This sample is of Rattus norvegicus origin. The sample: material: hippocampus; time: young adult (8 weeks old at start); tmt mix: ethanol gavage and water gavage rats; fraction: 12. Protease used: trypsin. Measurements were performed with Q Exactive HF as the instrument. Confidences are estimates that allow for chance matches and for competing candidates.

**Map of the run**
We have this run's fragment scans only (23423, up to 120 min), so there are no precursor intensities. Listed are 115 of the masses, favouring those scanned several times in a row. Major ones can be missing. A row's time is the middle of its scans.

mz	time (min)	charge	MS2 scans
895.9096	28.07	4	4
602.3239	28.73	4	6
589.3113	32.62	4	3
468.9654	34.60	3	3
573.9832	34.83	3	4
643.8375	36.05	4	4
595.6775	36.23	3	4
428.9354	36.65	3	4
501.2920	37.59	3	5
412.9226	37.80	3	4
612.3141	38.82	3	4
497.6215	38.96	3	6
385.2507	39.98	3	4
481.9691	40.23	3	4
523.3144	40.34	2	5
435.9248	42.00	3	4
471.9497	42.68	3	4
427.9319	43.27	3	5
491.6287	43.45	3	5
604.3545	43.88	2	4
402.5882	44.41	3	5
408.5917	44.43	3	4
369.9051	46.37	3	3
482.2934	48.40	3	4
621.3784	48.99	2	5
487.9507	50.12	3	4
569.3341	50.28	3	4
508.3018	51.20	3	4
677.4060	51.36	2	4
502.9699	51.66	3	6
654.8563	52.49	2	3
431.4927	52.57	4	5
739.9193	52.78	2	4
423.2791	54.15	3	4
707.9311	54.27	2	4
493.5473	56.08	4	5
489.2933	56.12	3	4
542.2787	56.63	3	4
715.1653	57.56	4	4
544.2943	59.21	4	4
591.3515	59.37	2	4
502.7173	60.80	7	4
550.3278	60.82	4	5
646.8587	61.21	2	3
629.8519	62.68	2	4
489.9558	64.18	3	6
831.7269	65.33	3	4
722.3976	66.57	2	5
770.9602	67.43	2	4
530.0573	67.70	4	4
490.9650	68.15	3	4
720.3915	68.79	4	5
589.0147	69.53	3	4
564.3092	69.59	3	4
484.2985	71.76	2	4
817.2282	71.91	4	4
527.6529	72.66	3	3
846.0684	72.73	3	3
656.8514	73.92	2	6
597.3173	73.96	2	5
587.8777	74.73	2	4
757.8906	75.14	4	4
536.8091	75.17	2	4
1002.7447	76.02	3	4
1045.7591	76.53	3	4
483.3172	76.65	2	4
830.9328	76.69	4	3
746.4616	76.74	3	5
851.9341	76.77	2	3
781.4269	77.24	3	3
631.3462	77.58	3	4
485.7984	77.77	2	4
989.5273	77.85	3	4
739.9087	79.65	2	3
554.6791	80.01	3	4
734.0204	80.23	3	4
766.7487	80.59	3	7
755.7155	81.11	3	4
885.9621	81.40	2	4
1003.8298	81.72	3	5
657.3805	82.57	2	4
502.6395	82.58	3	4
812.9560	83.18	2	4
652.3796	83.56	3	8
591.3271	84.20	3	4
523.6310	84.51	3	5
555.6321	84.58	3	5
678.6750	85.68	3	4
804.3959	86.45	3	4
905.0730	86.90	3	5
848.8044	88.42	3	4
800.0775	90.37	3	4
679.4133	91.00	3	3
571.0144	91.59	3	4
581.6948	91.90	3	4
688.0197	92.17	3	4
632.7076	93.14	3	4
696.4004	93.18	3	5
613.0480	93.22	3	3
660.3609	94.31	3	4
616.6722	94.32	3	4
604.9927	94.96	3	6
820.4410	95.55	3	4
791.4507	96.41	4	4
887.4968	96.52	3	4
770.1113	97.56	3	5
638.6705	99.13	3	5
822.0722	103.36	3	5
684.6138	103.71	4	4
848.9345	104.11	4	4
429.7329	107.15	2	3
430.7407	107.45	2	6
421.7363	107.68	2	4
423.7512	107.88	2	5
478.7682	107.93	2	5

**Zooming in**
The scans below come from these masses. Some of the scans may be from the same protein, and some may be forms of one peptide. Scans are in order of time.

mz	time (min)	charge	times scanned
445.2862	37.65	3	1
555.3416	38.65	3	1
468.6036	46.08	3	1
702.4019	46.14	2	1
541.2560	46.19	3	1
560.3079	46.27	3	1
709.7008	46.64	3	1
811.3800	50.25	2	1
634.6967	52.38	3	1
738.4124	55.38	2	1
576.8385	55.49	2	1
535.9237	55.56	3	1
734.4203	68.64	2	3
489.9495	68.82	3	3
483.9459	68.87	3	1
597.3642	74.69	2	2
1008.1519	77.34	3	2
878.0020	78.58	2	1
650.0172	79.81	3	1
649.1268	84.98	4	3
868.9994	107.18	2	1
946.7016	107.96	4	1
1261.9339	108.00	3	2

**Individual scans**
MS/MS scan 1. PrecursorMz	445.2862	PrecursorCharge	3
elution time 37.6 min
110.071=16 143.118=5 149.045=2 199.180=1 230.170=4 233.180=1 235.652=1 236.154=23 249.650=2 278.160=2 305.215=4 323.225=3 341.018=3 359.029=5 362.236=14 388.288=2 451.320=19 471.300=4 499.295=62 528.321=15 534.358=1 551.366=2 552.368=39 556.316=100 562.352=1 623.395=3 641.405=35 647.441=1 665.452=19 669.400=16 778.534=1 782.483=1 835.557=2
Ions assigned: [(556.316, "b(3)"), (499.295, "b(2)"), (552.368, "y(2)"), (641.405, "a(4)"), (451.320, "y(1)"), (665.452, "y(3)"), (669.400, "b(4)"), (110.071, "imm(H)"), (528.321, "a(3)"), (362.236, "b(1)"), (471.300, "a(2)"), (305.215, "tag ion"), (835.557, "y(5)"), (778.534, "y(4)"), (534.358, "y(2)-H2O"), (647.441, "y(3)-H2O"), (782.483, "b(5)")]
Candidate: [TMTpro]-GHGIITK[TMTpro]
ID confidence: 99%

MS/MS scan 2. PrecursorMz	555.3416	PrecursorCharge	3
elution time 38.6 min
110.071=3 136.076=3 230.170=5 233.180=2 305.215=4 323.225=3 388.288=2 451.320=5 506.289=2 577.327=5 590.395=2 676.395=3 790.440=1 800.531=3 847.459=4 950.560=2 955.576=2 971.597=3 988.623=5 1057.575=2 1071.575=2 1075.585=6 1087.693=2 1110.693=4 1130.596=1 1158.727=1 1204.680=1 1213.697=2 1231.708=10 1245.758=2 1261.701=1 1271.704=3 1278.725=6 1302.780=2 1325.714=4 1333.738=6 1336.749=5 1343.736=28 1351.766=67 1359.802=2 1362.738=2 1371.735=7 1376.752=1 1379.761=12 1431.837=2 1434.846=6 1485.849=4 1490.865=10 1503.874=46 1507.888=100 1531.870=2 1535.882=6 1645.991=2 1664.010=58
Ions assigned: [(1664.010, "p"), (988.623, "y(7)"), (451.320, "y(1)"), (577.327, "b(4)"), (305.215, "tag ion"), (847.459, "b(8)"), (971.597, "y(7)-NH3"), (800.531, "y(4)-NH3"), (676.395, "b(5)"), (1245.758, "y(10)"), (1087.693, "y(8)"), (1213.697, "b(11)"), (590.395, "y(2)-NH3"), (506.289, "b(3)"), (1302.780, "y(11)"), (1158.727, "y(9)"), (790.440, "b(7)")]
Candidate: [TMTpro]-GGSAVGGGPLRK[TMTpro]
ID confidence: 90%

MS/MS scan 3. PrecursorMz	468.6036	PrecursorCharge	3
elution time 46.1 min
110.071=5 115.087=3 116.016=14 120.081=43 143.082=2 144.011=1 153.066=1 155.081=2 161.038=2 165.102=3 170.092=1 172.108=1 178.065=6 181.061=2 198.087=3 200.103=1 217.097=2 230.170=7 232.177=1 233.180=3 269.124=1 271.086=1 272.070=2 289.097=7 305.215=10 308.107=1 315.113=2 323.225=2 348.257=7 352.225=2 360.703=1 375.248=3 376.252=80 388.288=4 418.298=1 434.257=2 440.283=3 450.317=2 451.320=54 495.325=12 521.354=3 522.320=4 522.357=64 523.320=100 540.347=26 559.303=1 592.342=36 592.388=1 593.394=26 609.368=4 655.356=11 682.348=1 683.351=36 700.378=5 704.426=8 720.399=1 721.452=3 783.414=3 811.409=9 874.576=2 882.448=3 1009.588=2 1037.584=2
Ions assigned: [(523.320, "b(2)"), (376.252, "b(1)"), (522.357, "y(2)"), (451.320, "y(1)"), (120.081, "imm(F)"), (683.351, "b(3)"), (593.394, "y(3)"), (495.325, "a(2)"), (655.356, "a(3)"), (305.215, "tag ion"), (811.409, "b(4)"), (704.426, "y(4)-NH3"), (289.097, "internal C[Carbamidomethyl]Q"), (348.257, "a(1)"), (783.414, "a(4)"), (721.452, "y(4)"), (115.087, "internal AA-CO"), (882.448, "b(5)"), (143.082, "internal AA"), (172.108, "internal QA-CO"), (200.103, "internal QA"), (308.107, "internal FC[Carbamidomethyl]")]
Candidate: [TMTpro]-AFC[Carbamidomethyl]QAAK[TMTpro]
ID confidence: 99%

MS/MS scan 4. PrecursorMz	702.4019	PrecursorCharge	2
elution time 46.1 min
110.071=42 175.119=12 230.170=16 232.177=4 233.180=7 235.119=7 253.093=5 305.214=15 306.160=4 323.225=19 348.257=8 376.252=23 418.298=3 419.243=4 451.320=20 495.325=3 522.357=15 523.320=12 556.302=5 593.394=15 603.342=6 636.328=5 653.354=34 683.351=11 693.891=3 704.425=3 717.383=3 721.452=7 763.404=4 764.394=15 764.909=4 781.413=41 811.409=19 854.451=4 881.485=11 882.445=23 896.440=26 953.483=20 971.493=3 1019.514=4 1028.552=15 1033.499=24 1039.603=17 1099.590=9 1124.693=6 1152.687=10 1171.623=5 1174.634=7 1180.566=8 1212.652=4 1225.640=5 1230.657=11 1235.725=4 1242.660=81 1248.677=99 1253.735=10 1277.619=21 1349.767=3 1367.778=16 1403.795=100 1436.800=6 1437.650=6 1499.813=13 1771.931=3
The same neutral mass as scan 3, in a different charge state and at about the same time. Shared peaks include scan 3's b(2), b(3), b(4), b(5), y(1), y(2), y(3) and y(4).
Ions assigned: [(1403.795, "p"), (882.445, "b(5)"), (376.252, "b(1)"), (451.320, "y(1)"), (953.483, "b(6)"), (811.409, "b(4)"), (522.357, "y(2)"), (305.214, "tag ion"), (593.394, "y(3)"), (1028.552, "y(6)"), (523.320, "b(2)"), (881.485, "y(5)"), (683.351, "b(3)"), (348.257, "a(1)"), (721.452, "y(4)"), (854.451, "a(5)"), (704.425, "y(4)-NH3"), (495.325, "a(2)"), (693.891, "p-NH3²⁺")]
Candidate: [TMTpro]-AFC[Carbamidomethyl]QAAK[TMTpro]
ID confidence: 99%

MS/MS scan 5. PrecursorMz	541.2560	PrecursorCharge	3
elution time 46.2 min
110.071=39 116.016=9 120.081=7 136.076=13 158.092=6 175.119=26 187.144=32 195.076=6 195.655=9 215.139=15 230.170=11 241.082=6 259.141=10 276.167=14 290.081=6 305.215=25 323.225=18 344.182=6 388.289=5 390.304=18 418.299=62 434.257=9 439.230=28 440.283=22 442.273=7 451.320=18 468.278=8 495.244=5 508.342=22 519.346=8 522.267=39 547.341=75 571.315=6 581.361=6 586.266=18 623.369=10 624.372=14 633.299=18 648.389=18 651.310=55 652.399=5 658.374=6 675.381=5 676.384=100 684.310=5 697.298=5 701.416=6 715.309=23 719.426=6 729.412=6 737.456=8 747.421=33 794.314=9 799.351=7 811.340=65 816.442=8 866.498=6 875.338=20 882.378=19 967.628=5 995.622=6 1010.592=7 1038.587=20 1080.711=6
Ions assigned: [(676.384, "b(3)"), (547.341, "b(2)"), (811.340, "y(6)-CH4SO"), (418.299, "b(1)"), (651.310, "y(5)-CH4SO"), (522.267, "y(4)-CH4SO"), (747.421, "b(4)"), (439.230, "y(3)"), (175.119, "y(1)"), (305.215, "tag ion"), (715.309, "y(5)"), (875.338, "y(6)"), (882.378, "y(7)-CH4SO"), (648.389, "a(3)"), (390.304, "a(1)"), (586.266, "y(4)"), (276.167, "y(2)"), (136.076, "imm(Y)"), (259.141, "y(2)-NH3"), (519.346, "a(2)"), (719.426, "a(4)"), (658.374, "b(3)-H2O"), (729.412, "b(4)-H2O"), (290.081, "internal C[Carbamidomethyl]E"), (158.092, "y(1)-NH3"), (697.298, "y(5)-H2O")]
Candidate: [TMTpro]-IEEAC[Carbamidomethyl]EM[Oxidation]YTR
ID confidence: 99%

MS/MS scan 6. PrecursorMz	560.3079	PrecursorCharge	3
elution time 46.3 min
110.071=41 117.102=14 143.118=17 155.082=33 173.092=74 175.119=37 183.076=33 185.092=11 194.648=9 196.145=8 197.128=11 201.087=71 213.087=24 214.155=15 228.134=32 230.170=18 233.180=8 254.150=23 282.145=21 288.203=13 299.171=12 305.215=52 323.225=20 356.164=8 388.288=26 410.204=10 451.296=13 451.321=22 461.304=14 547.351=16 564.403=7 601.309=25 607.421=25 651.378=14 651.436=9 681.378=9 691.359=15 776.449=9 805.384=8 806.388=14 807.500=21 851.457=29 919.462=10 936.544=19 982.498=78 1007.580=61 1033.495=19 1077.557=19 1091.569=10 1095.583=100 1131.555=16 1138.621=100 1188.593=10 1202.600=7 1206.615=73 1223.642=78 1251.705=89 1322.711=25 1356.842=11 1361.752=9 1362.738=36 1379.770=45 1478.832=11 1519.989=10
Ions assigned: [(1138.621, "y(7)"), (1251.705, "y(8)"), (173.092, "a(2)"), (201.087, "b(2)"), (1007.580, "y(6)"), (305.215, "tag ion"), (1379.770, "y(9)"), (175.119, "y(1)"), (1362.738, "y(9)-NH3"), (183.076, "b(2)-H2O"), (607.421, "y(2)"), (807.500, "y(4)"), (282.145, "b(3)-H2O"), (936.544, "y(5)"), (299.171, "internal AVQ"), (1478.832, "y(10)"), (410.204, "b(4)-H2O"), (1361.752, "y(9)-H2O"), (681.378, "y(9)-H2O²⁺")]
Candidate: EAVQLMAEAEK[TMTpro]R
ID confidence: 99%

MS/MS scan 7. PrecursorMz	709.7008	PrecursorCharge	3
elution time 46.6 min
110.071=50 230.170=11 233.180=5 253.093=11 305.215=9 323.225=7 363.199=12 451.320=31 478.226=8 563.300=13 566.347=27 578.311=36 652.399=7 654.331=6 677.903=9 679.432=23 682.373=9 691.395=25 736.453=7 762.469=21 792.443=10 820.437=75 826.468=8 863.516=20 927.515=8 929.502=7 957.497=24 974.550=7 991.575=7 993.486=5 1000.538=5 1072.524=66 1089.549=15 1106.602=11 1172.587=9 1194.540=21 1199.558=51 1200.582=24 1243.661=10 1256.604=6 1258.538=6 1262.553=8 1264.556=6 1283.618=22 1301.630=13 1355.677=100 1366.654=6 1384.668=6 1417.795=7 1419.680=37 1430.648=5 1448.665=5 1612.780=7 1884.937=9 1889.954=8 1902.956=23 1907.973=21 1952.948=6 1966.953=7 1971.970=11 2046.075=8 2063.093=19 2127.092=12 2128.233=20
Ions assigned: [(820.437, "b(5)"), (1072.524, "b(7)"), (110.071, "imm(H)"), (1419.680, "y(9)-NH3"), (578.311, "b(3)"), (451.320, "y(1)"), (566.347, "y(2)"), (691.395, "b(4)"), (957.497, "b(6)"), (1200.582, "b(8)"), (679.432, "y(3)"), (1283.618, "b(9)-H2O"), (762.469, "y(4)-CH4SO"), (863.516, "y(5)-CH4SO"), (1301.630, "b(9)"), (2127.092, "p"), (1106.602, "y(7)-CH4SO"), (253.093, "internal HD"), (1243.661, "y(8)-CH4SO"), (792.443, "a(5)"), (1172.587, "a(8)"), (305.215, "tag ion"), (826.468, "y(4)"), (927.515, "y(5)"), (1612.780, "b(12)-CH4SO"), (991.575, "y(6)-CH4SO"), (929.502, "a(6)"), (1384.668, "b(10)-CH4SO"), (654.331, "y(8)²⁺"), (1430.648, "b(10)-H2O"), (1448.665, "b(10)")]
Candidate: [TMTpro]-SADLEHDQTM[Oxidation]LDK[TMTpro]
ID confidence: 99%

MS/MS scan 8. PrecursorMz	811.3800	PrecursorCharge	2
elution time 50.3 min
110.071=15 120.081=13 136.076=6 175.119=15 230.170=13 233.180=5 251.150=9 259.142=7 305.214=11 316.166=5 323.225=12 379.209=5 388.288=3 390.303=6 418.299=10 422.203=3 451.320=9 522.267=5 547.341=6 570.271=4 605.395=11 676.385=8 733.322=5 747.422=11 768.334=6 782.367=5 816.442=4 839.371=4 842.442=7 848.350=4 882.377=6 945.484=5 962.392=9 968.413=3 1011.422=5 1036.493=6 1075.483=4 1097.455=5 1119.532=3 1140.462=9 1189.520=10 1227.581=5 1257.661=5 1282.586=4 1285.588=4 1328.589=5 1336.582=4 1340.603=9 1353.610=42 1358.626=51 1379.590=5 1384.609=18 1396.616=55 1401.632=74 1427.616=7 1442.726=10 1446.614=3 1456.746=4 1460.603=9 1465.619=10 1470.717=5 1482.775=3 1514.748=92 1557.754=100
Same neutral mass as scan 5, at another charge, but 4 min later. The peaks in common include that scan's b(1), b(2), b(3), b(4) and y(1).
Ions assigned: [(175.119, "y(1)"), (305.214, "tag ion"), (747.422, "b(4)"), (418.299, "b(1)"), (1140.462, "y(9)-CH4SO"), (676.385, "b(3)"), (259.142, "y(2)-NH3"), (882.377, "y(7)-CH4SO"), (1036.493, "b(6)"), (136.076, "imm(Y)"), (547.341, "b(2)"), (390.303, "a(1)"), (522.267, "y(4)-CH4SO"), (1011.422, "y(8)-CH4SO"), (1328.589, "b(8)-H2O"), (1282.586, "b(8)-CH4SO"), (422.203, "y(3)-NH3"), (1119.532, "b(7)-CH4SO")]
Candidate: [TMTpro]-IEEAC[Carbamidomethyl]EM[Oxidation]YTR
ID confidence: 90%

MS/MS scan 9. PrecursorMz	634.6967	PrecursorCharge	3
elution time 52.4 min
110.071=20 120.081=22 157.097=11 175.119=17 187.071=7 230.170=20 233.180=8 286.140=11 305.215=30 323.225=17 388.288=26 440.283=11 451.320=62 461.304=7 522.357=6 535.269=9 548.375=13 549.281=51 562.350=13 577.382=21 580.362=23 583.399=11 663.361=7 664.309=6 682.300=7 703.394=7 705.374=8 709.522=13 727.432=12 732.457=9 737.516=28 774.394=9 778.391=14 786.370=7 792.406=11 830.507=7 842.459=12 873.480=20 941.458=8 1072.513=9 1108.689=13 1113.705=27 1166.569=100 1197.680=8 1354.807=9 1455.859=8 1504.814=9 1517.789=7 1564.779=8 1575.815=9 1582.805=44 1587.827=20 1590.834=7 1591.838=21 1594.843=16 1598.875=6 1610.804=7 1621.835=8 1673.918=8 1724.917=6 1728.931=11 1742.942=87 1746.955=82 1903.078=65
Ions assigned: [(549.281, "y(4)"), (305.215, "tag ion"), (737.516, "b(1)"), (175.119, "y(1)"), (709.522, "a(1)"), (664.309, "y(5)")]
Candidate: [TMTpro]-K[TMTpro]PQYLDTC[Carbamidomethyl]IR
ID confidence: 90%

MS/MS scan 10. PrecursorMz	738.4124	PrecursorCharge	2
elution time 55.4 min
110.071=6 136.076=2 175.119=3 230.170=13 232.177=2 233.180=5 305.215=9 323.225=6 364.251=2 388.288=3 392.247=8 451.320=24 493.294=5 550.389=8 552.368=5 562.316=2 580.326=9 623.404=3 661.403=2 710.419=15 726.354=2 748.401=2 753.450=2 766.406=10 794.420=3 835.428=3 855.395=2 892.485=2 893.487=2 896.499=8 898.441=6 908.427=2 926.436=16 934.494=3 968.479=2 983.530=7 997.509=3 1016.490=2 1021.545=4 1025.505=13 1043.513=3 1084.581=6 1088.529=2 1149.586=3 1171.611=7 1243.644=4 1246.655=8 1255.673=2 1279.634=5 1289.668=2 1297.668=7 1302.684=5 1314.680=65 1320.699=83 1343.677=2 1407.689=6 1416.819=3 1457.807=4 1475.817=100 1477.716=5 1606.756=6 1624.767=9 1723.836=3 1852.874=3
Ions assigned: [(1475.817, "p"), (451.320, "y(1)"), (926.436, "b(5)"), (710.419, "y(3)"), (1025.505, "b(6)"), (766.406, "b(4)"), (305.215, "tag ion"), (580.326, "b(3)"), (392.247, "b(1)"), (550.389, "y(2)"), (896.499, "y(4)"), (983.530, "y(5)"), (898.441, "a(5)"), (1084.581, "y(6)"), (493.294, "b(2)"), (997.509, "a(6)"), (748.401, "b(4)-H2O"), (562.316, "b(3)-H2O"), (364.251, "a(1)"), (908.427, "b(5)-H2O")]
Candidate: [TMTpro]-STSWC[Carbamidomethyl]VK[TMTpro]
ID confidence: 99%

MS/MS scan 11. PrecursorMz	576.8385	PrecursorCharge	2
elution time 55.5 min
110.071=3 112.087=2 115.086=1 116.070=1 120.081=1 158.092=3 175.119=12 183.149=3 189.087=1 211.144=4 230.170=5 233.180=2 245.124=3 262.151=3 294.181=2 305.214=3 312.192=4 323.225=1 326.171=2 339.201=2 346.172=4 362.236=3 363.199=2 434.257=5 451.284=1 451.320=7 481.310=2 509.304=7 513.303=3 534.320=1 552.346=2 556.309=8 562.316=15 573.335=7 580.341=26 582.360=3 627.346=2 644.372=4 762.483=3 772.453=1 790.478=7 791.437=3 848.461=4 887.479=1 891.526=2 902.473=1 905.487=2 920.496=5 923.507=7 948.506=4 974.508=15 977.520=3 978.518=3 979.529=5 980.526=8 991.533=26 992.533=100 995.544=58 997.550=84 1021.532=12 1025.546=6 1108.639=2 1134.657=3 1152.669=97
Ions assigned: [(1152.669, "p"), (175.119, "y(1)"), (509.304, "b(2)"), (644.372, "y(6)"), (582.360, "a(3)"), (158.092, "y(1)-NH3"), (245.124, "y(2)-NH3"), (791.437, "y(7)"), (305.214, "tag ion"), (262.151, "y(2)"), (362.236, "b(1)"), (112.087, "imm(R-NH3)"), (891.526, "b(6)"), (627.346, "y(6)-NH3"), (481.310, "a(2)"), (120.081, "imm(F)")]
Candidate: [TMTpro]-GFTPLASR
ID confidence: 90%

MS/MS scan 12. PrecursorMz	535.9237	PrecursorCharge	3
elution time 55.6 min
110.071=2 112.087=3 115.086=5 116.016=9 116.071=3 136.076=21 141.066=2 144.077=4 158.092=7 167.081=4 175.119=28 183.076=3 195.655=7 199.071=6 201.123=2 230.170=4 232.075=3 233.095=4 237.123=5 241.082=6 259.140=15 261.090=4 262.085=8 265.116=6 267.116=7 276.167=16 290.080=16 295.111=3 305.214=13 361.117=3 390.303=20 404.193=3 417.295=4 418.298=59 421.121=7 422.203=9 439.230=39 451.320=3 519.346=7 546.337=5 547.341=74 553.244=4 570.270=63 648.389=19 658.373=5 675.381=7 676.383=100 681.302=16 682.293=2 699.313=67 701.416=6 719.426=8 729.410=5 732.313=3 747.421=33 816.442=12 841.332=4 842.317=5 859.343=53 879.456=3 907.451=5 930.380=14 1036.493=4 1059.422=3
Against scan 8, the neutral mass is about 16.00 Da lighter. Shared peaks include that scan's b(1), b(2), b(3), b(4), b(6) and y(1).
Ions assigned: [(676.383, "b(3)"), (547.341, "b(2)"), (699.313, "y(5)"), (570.270, "y(4)"), (418.298, "b(1)"), (859.343, "y(6)"), (439.230, "y(3)"), (747.421, "b(4)"), (175.119, "y(1)"), (136.076, "imm(Y)"), (390.303, "a(1)"), (648.389, "a(3)"), (290.080, "internal C[Carbamidomethyl]E"), (276.167, "y(2)"), (681.302, "y(5)-H2O"), (259.140, "y(2)-NH3"), (930.380, "y(7)"), (305.214, "tag ion"), (422.203, "y(3)-NH3"), (262.085, "internal C[Carbamidomethyl]E-CO"), (719.426, "a(4)"), (158.092, "y(1)-NH3"), (421.121, "internal C[Carbamidomethyl]EM"), (267.116, "internal MY-CO"), (519.346, "a(2)"), (265.116, "internal YT"), (729.410, "b(4)-H2O"), (658.373, "b(3)-H2O"), (237.123, "internal YT-CO"), (907.451, "b(5)"), (842.317, "y(6)-NH3"), (233.095, "internal EM-CO"), (261.090, "internal EM"), (553.244, "y(4)-NH3"), (841.332, "y(6)-H2O"), (1036.493, "b(6)"), (879.456, "a(5)"), (232.075, "internal AC[Carbamidomethyl]"), (361.117, "internal EAC[Carbamidomethyl]"), (1059.422, "y(8)"), (112.087, "imm(R-NH3)"), (295.111, "internal MY")]
Candidate: [TMTpro]-IEEAC[Carbamidomethyl]EMYTR
ID confidence: 99%

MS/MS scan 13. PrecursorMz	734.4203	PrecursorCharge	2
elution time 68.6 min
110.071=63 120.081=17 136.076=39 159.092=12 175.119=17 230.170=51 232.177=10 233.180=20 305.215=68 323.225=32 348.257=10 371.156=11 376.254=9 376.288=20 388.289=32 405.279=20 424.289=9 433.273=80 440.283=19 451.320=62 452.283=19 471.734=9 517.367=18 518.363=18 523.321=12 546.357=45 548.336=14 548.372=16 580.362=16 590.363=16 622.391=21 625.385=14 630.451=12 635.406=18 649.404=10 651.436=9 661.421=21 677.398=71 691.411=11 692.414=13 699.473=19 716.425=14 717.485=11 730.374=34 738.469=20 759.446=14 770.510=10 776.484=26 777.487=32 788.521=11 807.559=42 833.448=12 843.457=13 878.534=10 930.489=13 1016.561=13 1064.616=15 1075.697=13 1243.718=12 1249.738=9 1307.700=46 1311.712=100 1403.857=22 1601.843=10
Ions assigned: [(305.215, "tag ion"), (451.320, "y(1)"), (136.076, "imm(Y)"), (730.374, "b(3)"), (738.469, "y(4)"), (452.283, "b(1)"), (120.081, "imm(F)"), (625.385, "y(3)"), (843.457, "b(4)"), (1016.561, "y(6)"), (930.489, "b(5)"), (424.289, "a(1)")]
Candidate: [TMTpro]-FYDLSSK[TMTpro]
ID confidence: 95%

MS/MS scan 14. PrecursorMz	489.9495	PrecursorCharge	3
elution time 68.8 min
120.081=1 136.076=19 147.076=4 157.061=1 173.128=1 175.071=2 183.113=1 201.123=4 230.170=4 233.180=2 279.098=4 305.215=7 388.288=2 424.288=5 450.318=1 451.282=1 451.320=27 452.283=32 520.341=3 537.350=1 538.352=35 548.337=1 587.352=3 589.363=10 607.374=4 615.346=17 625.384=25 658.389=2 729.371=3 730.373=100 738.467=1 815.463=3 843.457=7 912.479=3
Same neutral mass as scan 13, at another charge and at about the same time. Shared peaks include that scan's b(1), b(3), b(4), y(1), y(3) and y(4).
Ions assigned: [(730.373, "b(3)"), (538.352, "y(2)"), (452.283, "b(1)"), (451.320, "y(1)"), (625.384, "y(3)"), (136.076, "imm(Y)"), (615.346, "b(2)"), (843.457, "b(4)"), (305.215, "tag ion"), (424.288, "a(1)"), (147.076, "internal SS-CO"), (201.123, "internal LS"), (279.098, "internal YD"), (607.374, "y(3)-H2O"), (587.352, "a(2)"), (912.479, "b(5)-H2O"), (520.341, "y(2)-H2O"), (815.463, "a(4)"), (175.071, "internal SS"), (120.081, "imm(F)"), (183.113, "internal LS-H2O"), (157.061, "internal SS-H2O"), (173.128, "internal LS-CO"), (738.467, "y(4)")]
Candidate: [TMTpro]-FYDLSSK[TMTpro]
ID confidence: 99%

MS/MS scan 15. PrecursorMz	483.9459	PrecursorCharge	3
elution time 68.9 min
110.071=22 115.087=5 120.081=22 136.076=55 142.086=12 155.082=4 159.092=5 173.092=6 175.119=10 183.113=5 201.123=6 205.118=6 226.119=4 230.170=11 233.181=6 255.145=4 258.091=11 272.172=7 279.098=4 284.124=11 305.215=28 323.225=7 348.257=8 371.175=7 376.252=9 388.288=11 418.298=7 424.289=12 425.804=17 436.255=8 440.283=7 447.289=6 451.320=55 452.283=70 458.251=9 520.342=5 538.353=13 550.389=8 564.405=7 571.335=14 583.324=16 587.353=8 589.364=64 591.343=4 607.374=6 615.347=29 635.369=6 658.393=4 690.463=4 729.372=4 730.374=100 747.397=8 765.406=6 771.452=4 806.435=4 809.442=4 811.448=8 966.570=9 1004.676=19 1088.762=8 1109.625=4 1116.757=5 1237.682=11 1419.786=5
Against scan 13, the neutral mass is about 18.01 Da lighter. Recurring here: scan 13's b(1), b(3) and y(1). Shifted by that mass: that scan's y(3) to 607.374.
Ions assigned: [(730.374, "b(3)"), (452.283, "b(1)"), (589.364, "y(3)-H2O"), (136.076, "imm(Y)"), (451.320, "y(1)"), (615.347, "b(2)"), (305.215, "tag ion"), (120.081, "imm(F)"), (538.353, "y(2)"), (424.289, "a(1)"), (587.353, "a(2)"), (607.374, "y(3)"), (520.342, "y(2)-H2O"), (183.113, "internal LS[Dehydrated]"), (279.098, "internal YD")]
Candidate: [TMTpro]-FYDLS[Dehydrated]SK[TMTpro]
ID confidence: 85%

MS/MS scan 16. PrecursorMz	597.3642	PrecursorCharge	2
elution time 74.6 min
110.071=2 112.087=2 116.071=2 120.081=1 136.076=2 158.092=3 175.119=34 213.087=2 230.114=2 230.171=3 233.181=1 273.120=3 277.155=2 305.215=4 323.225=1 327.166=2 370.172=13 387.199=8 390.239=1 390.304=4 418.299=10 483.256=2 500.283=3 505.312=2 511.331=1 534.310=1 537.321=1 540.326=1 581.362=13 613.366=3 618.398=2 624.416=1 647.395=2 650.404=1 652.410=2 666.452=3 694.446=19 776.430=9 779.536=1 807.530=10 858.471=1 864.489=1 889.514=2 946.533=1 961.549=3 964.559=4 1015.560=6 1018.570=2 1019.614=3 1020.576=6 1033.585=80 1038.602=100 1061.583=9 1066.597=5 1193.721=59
Ions assigned: [(1193.721, "p"), (175.119, "y(1)"), (694.446, "b(3)"), (370.172, "y(3)-NH3"), (581.362, "b(2)"), (418.299, "b(1)"), (807.530, "b(4)"), (776.430, "y(6)"), (387.199, "y(3)"), (390.304, "a(1)"), (305.215, "tag ion"), (500.283, "y(4)"), (613.366, "y(5)"), (273.120, "y(2)-NH3"), (1019.614, "b(6)"), (158.092, "y(1)-NH3"), (666.452, "a(3)"), (483.256, "y(4)-NH3"), (112.087, "imm(R-NH3)"), (136.076, "imm(Y)"), (779.536, "a(4)"), (390.239, "internal YLL")]
Candidate: [TMTpro]-IYLLPDR
ID confidence: 99%

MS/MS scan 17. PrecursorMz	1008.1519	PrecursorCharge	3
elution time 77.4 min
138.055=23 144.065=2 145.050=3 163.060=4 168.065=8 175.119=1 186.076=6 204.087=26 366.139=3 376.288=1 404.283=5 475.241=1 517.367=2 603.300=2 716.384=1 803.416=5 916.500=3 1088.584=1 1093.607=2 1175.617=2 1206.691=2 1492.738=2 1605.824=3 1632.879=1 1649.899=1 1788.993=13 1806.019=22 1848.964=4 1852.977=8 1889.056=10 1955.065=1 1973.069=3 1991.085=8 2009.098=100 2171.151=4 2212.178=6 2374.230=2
Ions assigned: [(2009.098, "Y1"), (204.087, "oxonium HexNAc"), (138.055, "oxonium HexNAc fragment"), (1806.019, "Y0"), (168.065, "oxonium HexNAc-2H2O"), (2212.178, "Y2"), (186.076, "oxonium HexNAc-H2O"), (803.416, "y(6)"), (404.283, "b(1)"), (366.139, "oxonium HexHexNAc"), (916.500, "y(7)"), (2374.230, "Y3"), (1175.617, "y(10)"), (517.367, "b(2)"), (144.065, "oxonium HexNAc fragment"), (603.300, "y(4)"), (1088.584, "y(9)"), (475.241, "y(3)"), (376.288, "a(1)"), (175.119, "y(1)"), (716.384, "y(5)")]
Candidate: [TMTpro]-VLN[Glycan:HexNAc2Hex5]STAISLQWNR
ID confidence: 90%

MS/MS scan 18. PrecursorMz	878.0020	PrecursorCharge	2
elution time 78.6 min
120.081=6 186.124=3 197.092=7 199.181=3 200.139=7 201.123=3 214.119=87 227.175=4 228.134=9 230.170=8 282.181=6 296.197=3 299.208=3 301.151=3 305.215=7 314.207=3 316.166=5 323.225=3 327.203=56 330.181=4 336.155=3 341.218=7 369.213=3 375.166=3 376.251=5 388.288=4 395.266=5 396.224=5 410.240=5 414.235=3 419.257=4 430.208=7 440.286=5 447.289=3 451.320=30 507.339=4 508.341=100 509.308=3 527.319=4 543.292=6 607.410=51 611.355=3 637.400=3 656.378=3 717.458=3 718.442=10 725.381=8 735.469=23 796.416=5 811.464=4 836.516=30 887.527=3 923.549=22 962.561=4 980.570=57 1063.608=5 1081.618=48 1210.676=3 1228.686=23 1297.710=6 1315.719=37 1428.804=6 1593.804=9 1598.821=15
Ions assigned: [(508.341, "y(2)"), (214.119, "b(2)"), (980.570, "y(7)"), (327.203, "b(3)"), (607.410, "y(3)"), (1081.618, "y(8)"), (1315.719, "y(10)"), (451.320, "y(1)"), (836.516, "y(5)"), (1228.686, "y(9)"), (735.469, "y(4)"), (923.549, "y(6)"), (718.442, "y(4)-NH3"), (228.134, "internal NL"), (305.215, "tag ion"), (197.092, "b(2)-NH3"), (341.218, "internal NLL"), (200.139, "internal NL-CO"), (120.081, "imm(F)"), (1428.804, "y(11)"), (1297.710, "y(10)-H2O"), (1063.608, "y(8)-H2O"), (440.286, "b(4)"), (962.561, "y(7)-H2O"), (227.175, "internal LL"), (527.319, "b(5)"), (336.155, "internal SFT"), (201.123, "internal LS"), (296.197, "internal LLS-H2O"), (509.308, "b(5)-H2O"), (299.208, "a(3)"), (314.207, "internal LLS"), (199.181, "internal LL-CO"), (656.378, "b(6)-H2O"), (717.458, "y(4)-H2O"), (186.124, "a(2)"), (1210.676, "y(9)-H2O")]
Candidate: VNLLSFTGSTQVGK[TMTpro]
ID confidence: 99%

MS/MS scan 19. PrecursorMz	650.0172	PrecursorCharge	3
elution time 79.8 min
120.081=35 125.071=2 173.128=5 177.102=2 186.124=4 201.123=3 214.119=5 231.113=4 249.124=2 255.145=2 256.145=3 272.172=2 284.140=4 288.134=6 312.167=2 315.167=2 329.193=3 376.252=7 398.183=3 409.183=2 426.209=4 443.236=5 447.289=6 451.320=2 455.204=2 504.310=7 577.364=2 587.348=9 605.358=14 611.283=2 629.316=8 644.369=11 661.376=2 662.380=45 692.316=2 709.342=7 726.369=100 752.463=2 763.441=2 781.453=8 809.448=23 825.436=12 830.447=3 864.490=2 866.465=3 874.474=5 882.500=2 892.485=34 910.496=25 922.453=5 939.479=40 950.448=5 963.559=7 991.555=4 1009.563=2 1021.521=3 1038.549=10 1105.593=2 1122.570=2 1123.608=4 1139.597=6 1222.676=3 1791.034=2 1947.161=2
Ions assigned: [(726.369, "y(6)"), (662.380, "b(5)"), (939.479, "y(8)"), (120.081, "imm(F)"), (892.485, "b(7)-H2O"), (910.496, "b(7)"), (809.448, "b(6)"), (605.358, "b(4)"), (825.436, "y(7)"), (644.369, "b(5)-H2O"), (1038.549, "y(9)"), (587.348, "b(4)-H2O"), (629.316, "y(5)"), (781.453, "a(6)"), (709.342, "y(6)-NH3"), (504.310, "b(3)"), (376.252, "b(1)"), (447.289, "b(2)"), (1139.597, "y(10)"), (922.453, "y(8)-NH3"), (173.128, "internal TV-CO"), (443.236, "y(4)"), (214.119, "internal VN"), (991.555, "b(8)-H2O"), (1123.608, "b(9)"), (426.209, "y(4)-NH3"), (186.124, "internal VN-CO"), (284.140, "internal PW"), (231.113, "internal FT-H2O"), (329.193, "y(3)"), (1222.676, "b(10)"), (201.123, "internal TV"), (398.183, "internal PWN"), (1021.521, "y(9)-NH3"), (256.145, "internal PW-CO"), (1009.563, "b(8)"), (1105.593, "b(9)-H2O"), (315.167, "internal TVN"), (312.167, "y(3)-NH3"), (455.204, "internal PWNG"), (255.145, "y(2)-NH3"), (882.500, "a(7)"), (272.172, "y(2)"), (249.124, "internal FT"), (1122.570, "y(10)-NH3"), (577.364, "a(4)")]
Candidate: [TMTpro]-AAGTGFTVNVPWNGPR
ID confidence: 99%

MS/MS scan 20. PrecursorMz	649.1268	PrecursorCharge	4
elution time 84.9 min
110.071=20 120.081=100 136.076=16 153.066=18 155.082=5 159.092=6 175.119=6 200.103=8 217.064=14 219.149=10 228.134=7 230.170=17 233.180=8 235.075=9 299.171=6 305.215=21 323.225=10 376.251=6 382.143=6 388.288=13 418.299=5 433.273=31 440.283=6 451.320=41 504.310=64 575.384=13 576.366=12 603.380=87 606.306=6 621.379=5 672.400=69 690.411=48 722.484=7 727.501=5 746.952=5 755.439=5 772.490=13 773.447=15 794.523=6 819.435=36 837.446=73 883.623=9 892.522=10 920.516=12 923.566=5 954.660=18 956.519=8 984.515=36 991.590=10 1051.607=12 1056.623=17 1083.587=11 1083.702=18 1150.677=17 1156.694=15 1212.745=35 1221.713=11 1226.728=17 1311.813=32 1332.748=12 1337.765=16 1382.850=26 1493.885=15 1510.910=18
Ions assigned: [(120.081, "imm(F)"), (603.380, "b(3)"), (837.446, "b(5)"), (672.400, "b(4)-H2O"), (504.310, "b(2)"), (690.411, "b(4)"), (451.320, "y(1)"), (984.515, "b(6)"), (819.435, "b(5)-H2O"), (1212.745, "y(5)"), (1311.813, "y(6)"), (433.273, "b(1)"), (1382.850, "y(7)"), (305.215, "tag ion"), (1083.702, "y(4)"), (1510.910, "y(8)"), (954.660, "y(3)"), (1493.885, "y(8)-NH3"), (773.447, "b(5)-CH4SO"), (217.064, "internal SM[Oxidation]-H2O"), (575.384, "a(3)"), (920.516, "b(6)-CH4SO"), (1083.587, "b(7)"), (235.075, "internal SM[Oxidation]"), (883.623, "y(2)"), (200.103, "internal QA"), (956.519, "a(6)"), (228.134, "internal VQ"), (299.171, "internal VQA"), (382.143, "internal SM[Oxidation]F"), (746.952, "y(8)-H2O²⁺")]
Candidate: [TMTpro]-QAVSM[Oxidation]FVQAVEEAK[TMTpro]K[TMTpro]
ID confidence: 99%

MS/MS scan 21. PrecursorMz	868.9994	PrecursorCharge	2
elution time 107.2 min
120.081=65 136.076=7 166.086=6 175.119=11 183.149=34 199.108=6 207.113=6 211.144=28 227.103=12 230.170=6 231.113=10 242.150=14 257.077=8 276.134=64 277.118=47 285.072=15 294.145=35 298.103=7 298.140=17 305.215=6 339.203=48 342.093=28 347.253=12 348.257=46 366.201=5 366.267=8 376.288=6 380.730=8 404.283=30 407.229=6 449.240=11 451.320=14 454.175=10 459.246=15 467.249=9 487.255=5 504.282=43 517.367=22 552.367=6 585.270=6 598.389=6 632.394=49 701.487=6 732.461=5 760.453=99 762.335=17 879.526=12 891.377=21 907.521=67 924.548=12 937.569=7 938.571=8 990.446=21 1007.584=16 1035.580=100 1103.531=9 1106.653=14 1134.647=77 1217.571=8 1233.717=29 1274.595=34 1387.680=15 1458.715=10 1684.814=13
Ions assigned: [(1035.580, "b(6)"), (760.453, "b(4)"), (1134.647, "b(7)"), (907.521, "b(5)"), (120.081, "imm(F)"), (276.134, "y(2)-H2O"), (632.394, "b(3)"), (339.203, "internal PLQ"), (277.118, "y(2)-NH3"), (504.282, "y(4)"), (294.145, "y(2)"), (183.149, "internal PL-CO"), (404.283, "b(1)"), (1233.717, "b(8)"), (211.144, "internal PL"), (517.367, "b(2)"), (1007.584, "a(6)"), (1106.653, "a(7)"), (242.150, "internal LQ"), (879.526, "a(5)"), (305.215, "tag ion"), (407.229, "y(3)"), (376.288, "a(1)"), (166.086, "y(1)"), (487.255, "y(4)-NH3"), (732.461, "a(4)")]
Candidate: [TMTpro]-VLDQFQVVPLQF
ID confidence: 99%

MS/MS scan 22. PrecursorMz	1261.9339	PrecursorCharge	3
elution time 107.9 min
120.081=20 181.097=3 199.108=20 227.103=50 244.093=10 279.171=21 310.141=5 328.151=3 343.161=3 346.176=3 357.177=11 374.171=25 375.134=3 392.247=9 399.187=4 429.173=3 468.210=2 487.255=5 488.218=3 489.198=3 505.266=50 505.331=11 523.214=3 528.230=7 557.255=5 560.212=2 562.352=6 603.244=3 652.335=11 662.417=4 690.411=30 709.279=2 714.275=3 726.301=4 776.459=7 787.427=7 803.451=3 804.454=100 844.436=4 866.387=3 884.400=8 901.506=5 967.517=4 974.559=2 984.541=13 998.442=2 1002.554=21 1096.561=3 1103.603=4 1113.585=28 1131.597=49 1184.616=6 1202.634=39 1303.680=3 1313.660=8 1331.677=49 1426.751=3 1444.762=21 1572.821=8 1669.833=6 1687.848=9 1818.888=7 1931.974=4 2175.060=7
Ions assigned: [(804.454, "b(5)"), (227.103, "internal PE"), (505.266, "y(4)"), (1331.677, "b(10)"), (1131.597, "b(8)"), (1202.634, "b(9)"), (690.411, "b(4)"), (1113.585, "b(8)-H2O"), (374.171, "internal FPE"), (1444.762, "b(11)"), (279.171, "y(2)"), (1002.554, "b(7)"), (199.108, "internal PT"), (120.081, "imm(F)"), (984.541, "b(7)-H2O"), (357.177, "internal LQD"), (652.335, "y(5)"), (505.331, "b(2)"), (244.093, "internal QD"), (392.247, "b(1)"), (1687.848, "b(13)"), (1572.821, "b(12)"), (1313.660, "b(10)-H2O"), (528.230, "internal PTEAE"), (776.459, "a(5)"), (787.427, "b(5)-NH3"), (2175.060, "b(17)"), (1818.888, "b(14)"), (562.352, "b(3)"), (1669.833, "b(13)-H2O"), (1184.616, "b(9)-H2O"), (901.506, "b(6)"), (310.141, "internal PTE-H2O"), (487.255, "y(4)-H2O"), (1103.603, "a(8)"), (399.187, "internal PTEA"), (1931.974, "b(15)"), (662.417, "a(4)"), (488.218, "internal LQDM"), (181.097, "internal PT-H2O"), (328.151, "internal PTE"), (343.161, "internal NEV"), (375.134, "internal QDM"), (1426.751, "b(11)-H2O"), (489.198, "internal DFPE"), (1303.680, "a(10)"), (974.559, "a(7)")]
Candidate: [TMTpro]-SLGQNPTEAELQDMINEVDADGNGTIDFPEFL
ID confidence: 99%

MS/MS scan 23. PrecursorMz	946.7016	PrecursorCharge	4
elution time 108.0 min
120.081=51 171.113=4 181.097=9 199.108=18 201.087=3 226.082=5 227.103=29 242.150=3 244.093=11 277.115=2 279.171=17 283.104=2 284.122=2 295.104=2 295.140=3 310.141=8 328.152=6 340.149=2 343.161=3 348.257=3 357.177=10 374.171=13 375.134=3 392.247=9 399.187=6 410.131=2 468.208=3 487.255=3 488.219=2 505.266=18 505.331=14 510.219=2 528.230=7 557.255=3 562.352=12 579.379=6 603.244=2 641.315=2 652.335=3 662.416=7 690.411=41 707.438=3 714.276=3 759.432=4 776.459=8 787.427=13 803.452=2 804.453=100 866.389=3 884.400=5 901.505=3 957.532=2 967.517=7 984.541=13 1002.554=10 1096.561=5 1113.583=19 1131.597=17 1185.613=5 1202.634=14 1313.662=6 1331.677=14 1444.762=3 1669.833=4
Same neutral mass as scan 22, in a different charge state and at about the same time. Shared peaks include scan 22's b(7), b(8), b(9), b(10), b(11), y(2), y(4) and y(5).
Ions assigned: [(804.453, "b(5)"), (120.081, "imm(F)"), (690.411, "b(4)"), (227.103, "internal PE"), (1113.583, "b(8)-H2O"), (199.108, "internal PT"), (505.266, "y(4)"), (279.171, "y(2)"), (1131.597, "b(8)"), (1202.634, "b(9)"), (505.331, "b(2)"), (1331.677, "b(10)"), (984.541, "b(7)-H2O"), (374.171, "internal FPE"), (787.427, "b(5)-NH3"), (562.352, "b(3)"), (244.093, "internal QD"), (1002.554, "b(7)"), (357.177, "internal LQD"), (392.247, "b(1)"), (181.097, "internal PT-H2O"), (776.459, "a(5)"), (310.141, "internal PTE-H2O"), (528.230, "internal PTEAE"), (662.416, "a(4)"), (1313.662, "b(10)-H2O"), (328.152, "internal PTE"), (399.187, "internal PTEA"), (1185.613, "b(9)-NH3"), (1669.833, "b(13)-H2O"), (171.113, "internal LG"), (901.505, "b(6)"), (652.335, "y(5)"), (1444.762, "b(11)"), (201.087, "internal EA"), (375.134, "internal QDM"), (343.161, "internal NEV"), (242.150, "internal LQ"), (487.255, "y(4)-H2O"), (488.219, "internal LQDM"), (641.315, "internal PTEAEL")]
Candidate: [TMTpro]-SLGQNPTEAELQDMINEVDADGNGTIDFPEFL
ID confidence: 90%

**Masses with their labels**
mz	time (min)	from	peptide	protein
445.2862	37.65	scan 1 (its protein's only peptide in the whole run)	[TMTpro]-GHGIITK[TMTpro]	Fbxo10 (rests on one peptide)
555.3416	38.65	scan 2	[TMTpro]-GGSAVGGGPLRK[TMTpro]	Syt3
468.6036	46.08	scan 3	[TMTpro]-AFC[Carbamidomethyl]QAAK[TMTpro]	Napb
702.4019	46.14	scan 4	[TMTpro]-AFC[Carbamidomethyl]QAAK[TMTpro]	Napb
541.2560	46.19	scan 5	[TMTpro]-IEEAC[Carbamidomethyl]EM[Oxidation]YTR	Napb
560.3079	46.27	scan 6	EAVQLMAEAEK[TMTpro]R	Napb
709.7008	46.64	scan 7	[TMTpro]-SADLEHDQTM[Oxidation]LDK[TMTpro]	Clasp1
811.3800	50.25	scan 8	[TMTpro]-IEEAC[Carbamidomethyl]EM[Oxidation]YTR	Napb
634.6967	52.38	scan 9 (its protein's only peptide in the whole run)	[TMTpro]-K[TMTpro]PQYLDTC[Carbamidomethyl]IR	Lancl3 (rests on one peptide)
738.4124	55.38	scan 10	[TMTpro]-STSWC[Carbamidomethyl]VK[TMTpro]	Sorcs2
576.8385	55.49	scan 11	[TMTpro]-GFTPLASR	Clasp1
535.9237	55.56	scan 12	[TMTpro]-IEEAC[Carbamidomethyl]EMYTR	Napb
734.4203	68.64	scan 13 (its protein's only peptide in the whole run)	[TMTpro]-FYDLSSK[TMTpro]	Psmd13 (rests on one peptide)
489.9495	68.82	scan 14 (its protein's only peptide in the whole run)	[TMTpro]-FYDLSSK[TMTpro]	Psmd13 (rests on one peptide)
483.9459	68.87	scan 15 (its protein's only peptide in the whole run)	[TMTpro]-FYDLS[Dehydrated]SK[TMTpro]	Psmd13 (rests on one peptide)
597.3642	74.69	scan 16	[TMTpro]-IYLLPDR	Syt3 (or a close relative)
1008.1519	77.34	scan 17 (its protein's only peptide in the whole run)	[TMTpro]-VLN[Glycan:HexNAc2Hex5]STAISLQWNR	Nfasc (rests on one peptide)
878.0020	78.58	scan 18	VNLLSFTGSTQVGK[TMTpro]	Aldh7a1
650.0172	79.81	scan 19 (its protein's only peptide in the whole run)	[TMTpro]-AAGTGFTVNVPWNGPR	Hdac6 (rests on one peptide)
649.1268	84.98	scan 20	[TMTpro]-QAVSM[Oxidation]FVQAVEEAK[TMTpro]K[TMTpro]	Aldh7a1
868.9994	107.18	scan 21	[TMTpro]-VLDQFQVVPLQF	Sorcs2
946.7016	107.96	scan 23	[TMTpro]-SLGQNPTEAELQDMINEVDADGNGTIDFPEFL	Calm1
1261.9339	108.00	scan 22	[TMTpro]-SLGQNPTEAELQDMINEVDADGNGTIDFPEFL	Calm1

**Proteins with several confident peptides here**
- Scans 2 and 16: 2 peptides of Synaptotagmin-3 (Syt3, P40748). These scans cover residues 88-99 and 339-345 of its 588 residues. 1 of the peptides could also come from a close relative.
- Scans 3, 4, 5, 6, 8 and 12: 3 peptides of Beta-soluble NSF attachment protein (Napb, P85969). These scans cover residues 9-20, 38-47 and 64-70 of its 297 residues.
- Scans 7 and 11: 2 peptides of Cytoplasmic linker associated protein 1 (Clasp1, A0A8I6AEZ5). These scans cover residues 37-49 and 778-785 of its 1576 residues.
- Scans 10 and 21: 2 peptides of Sortilin-related VPS10 domain containing receptor 2 (Sorcs2, D3ZW09). These scans cover residues 685-691 and 960-971 of its 1164 residues.
- Scans 18 and 20: 2 peptides of Alpha-aminoadipic semialdehyde dehydrogenase (Aldh7a1, Q64057). These scans cover residues 267-280 and 376-390 of its 539 residues.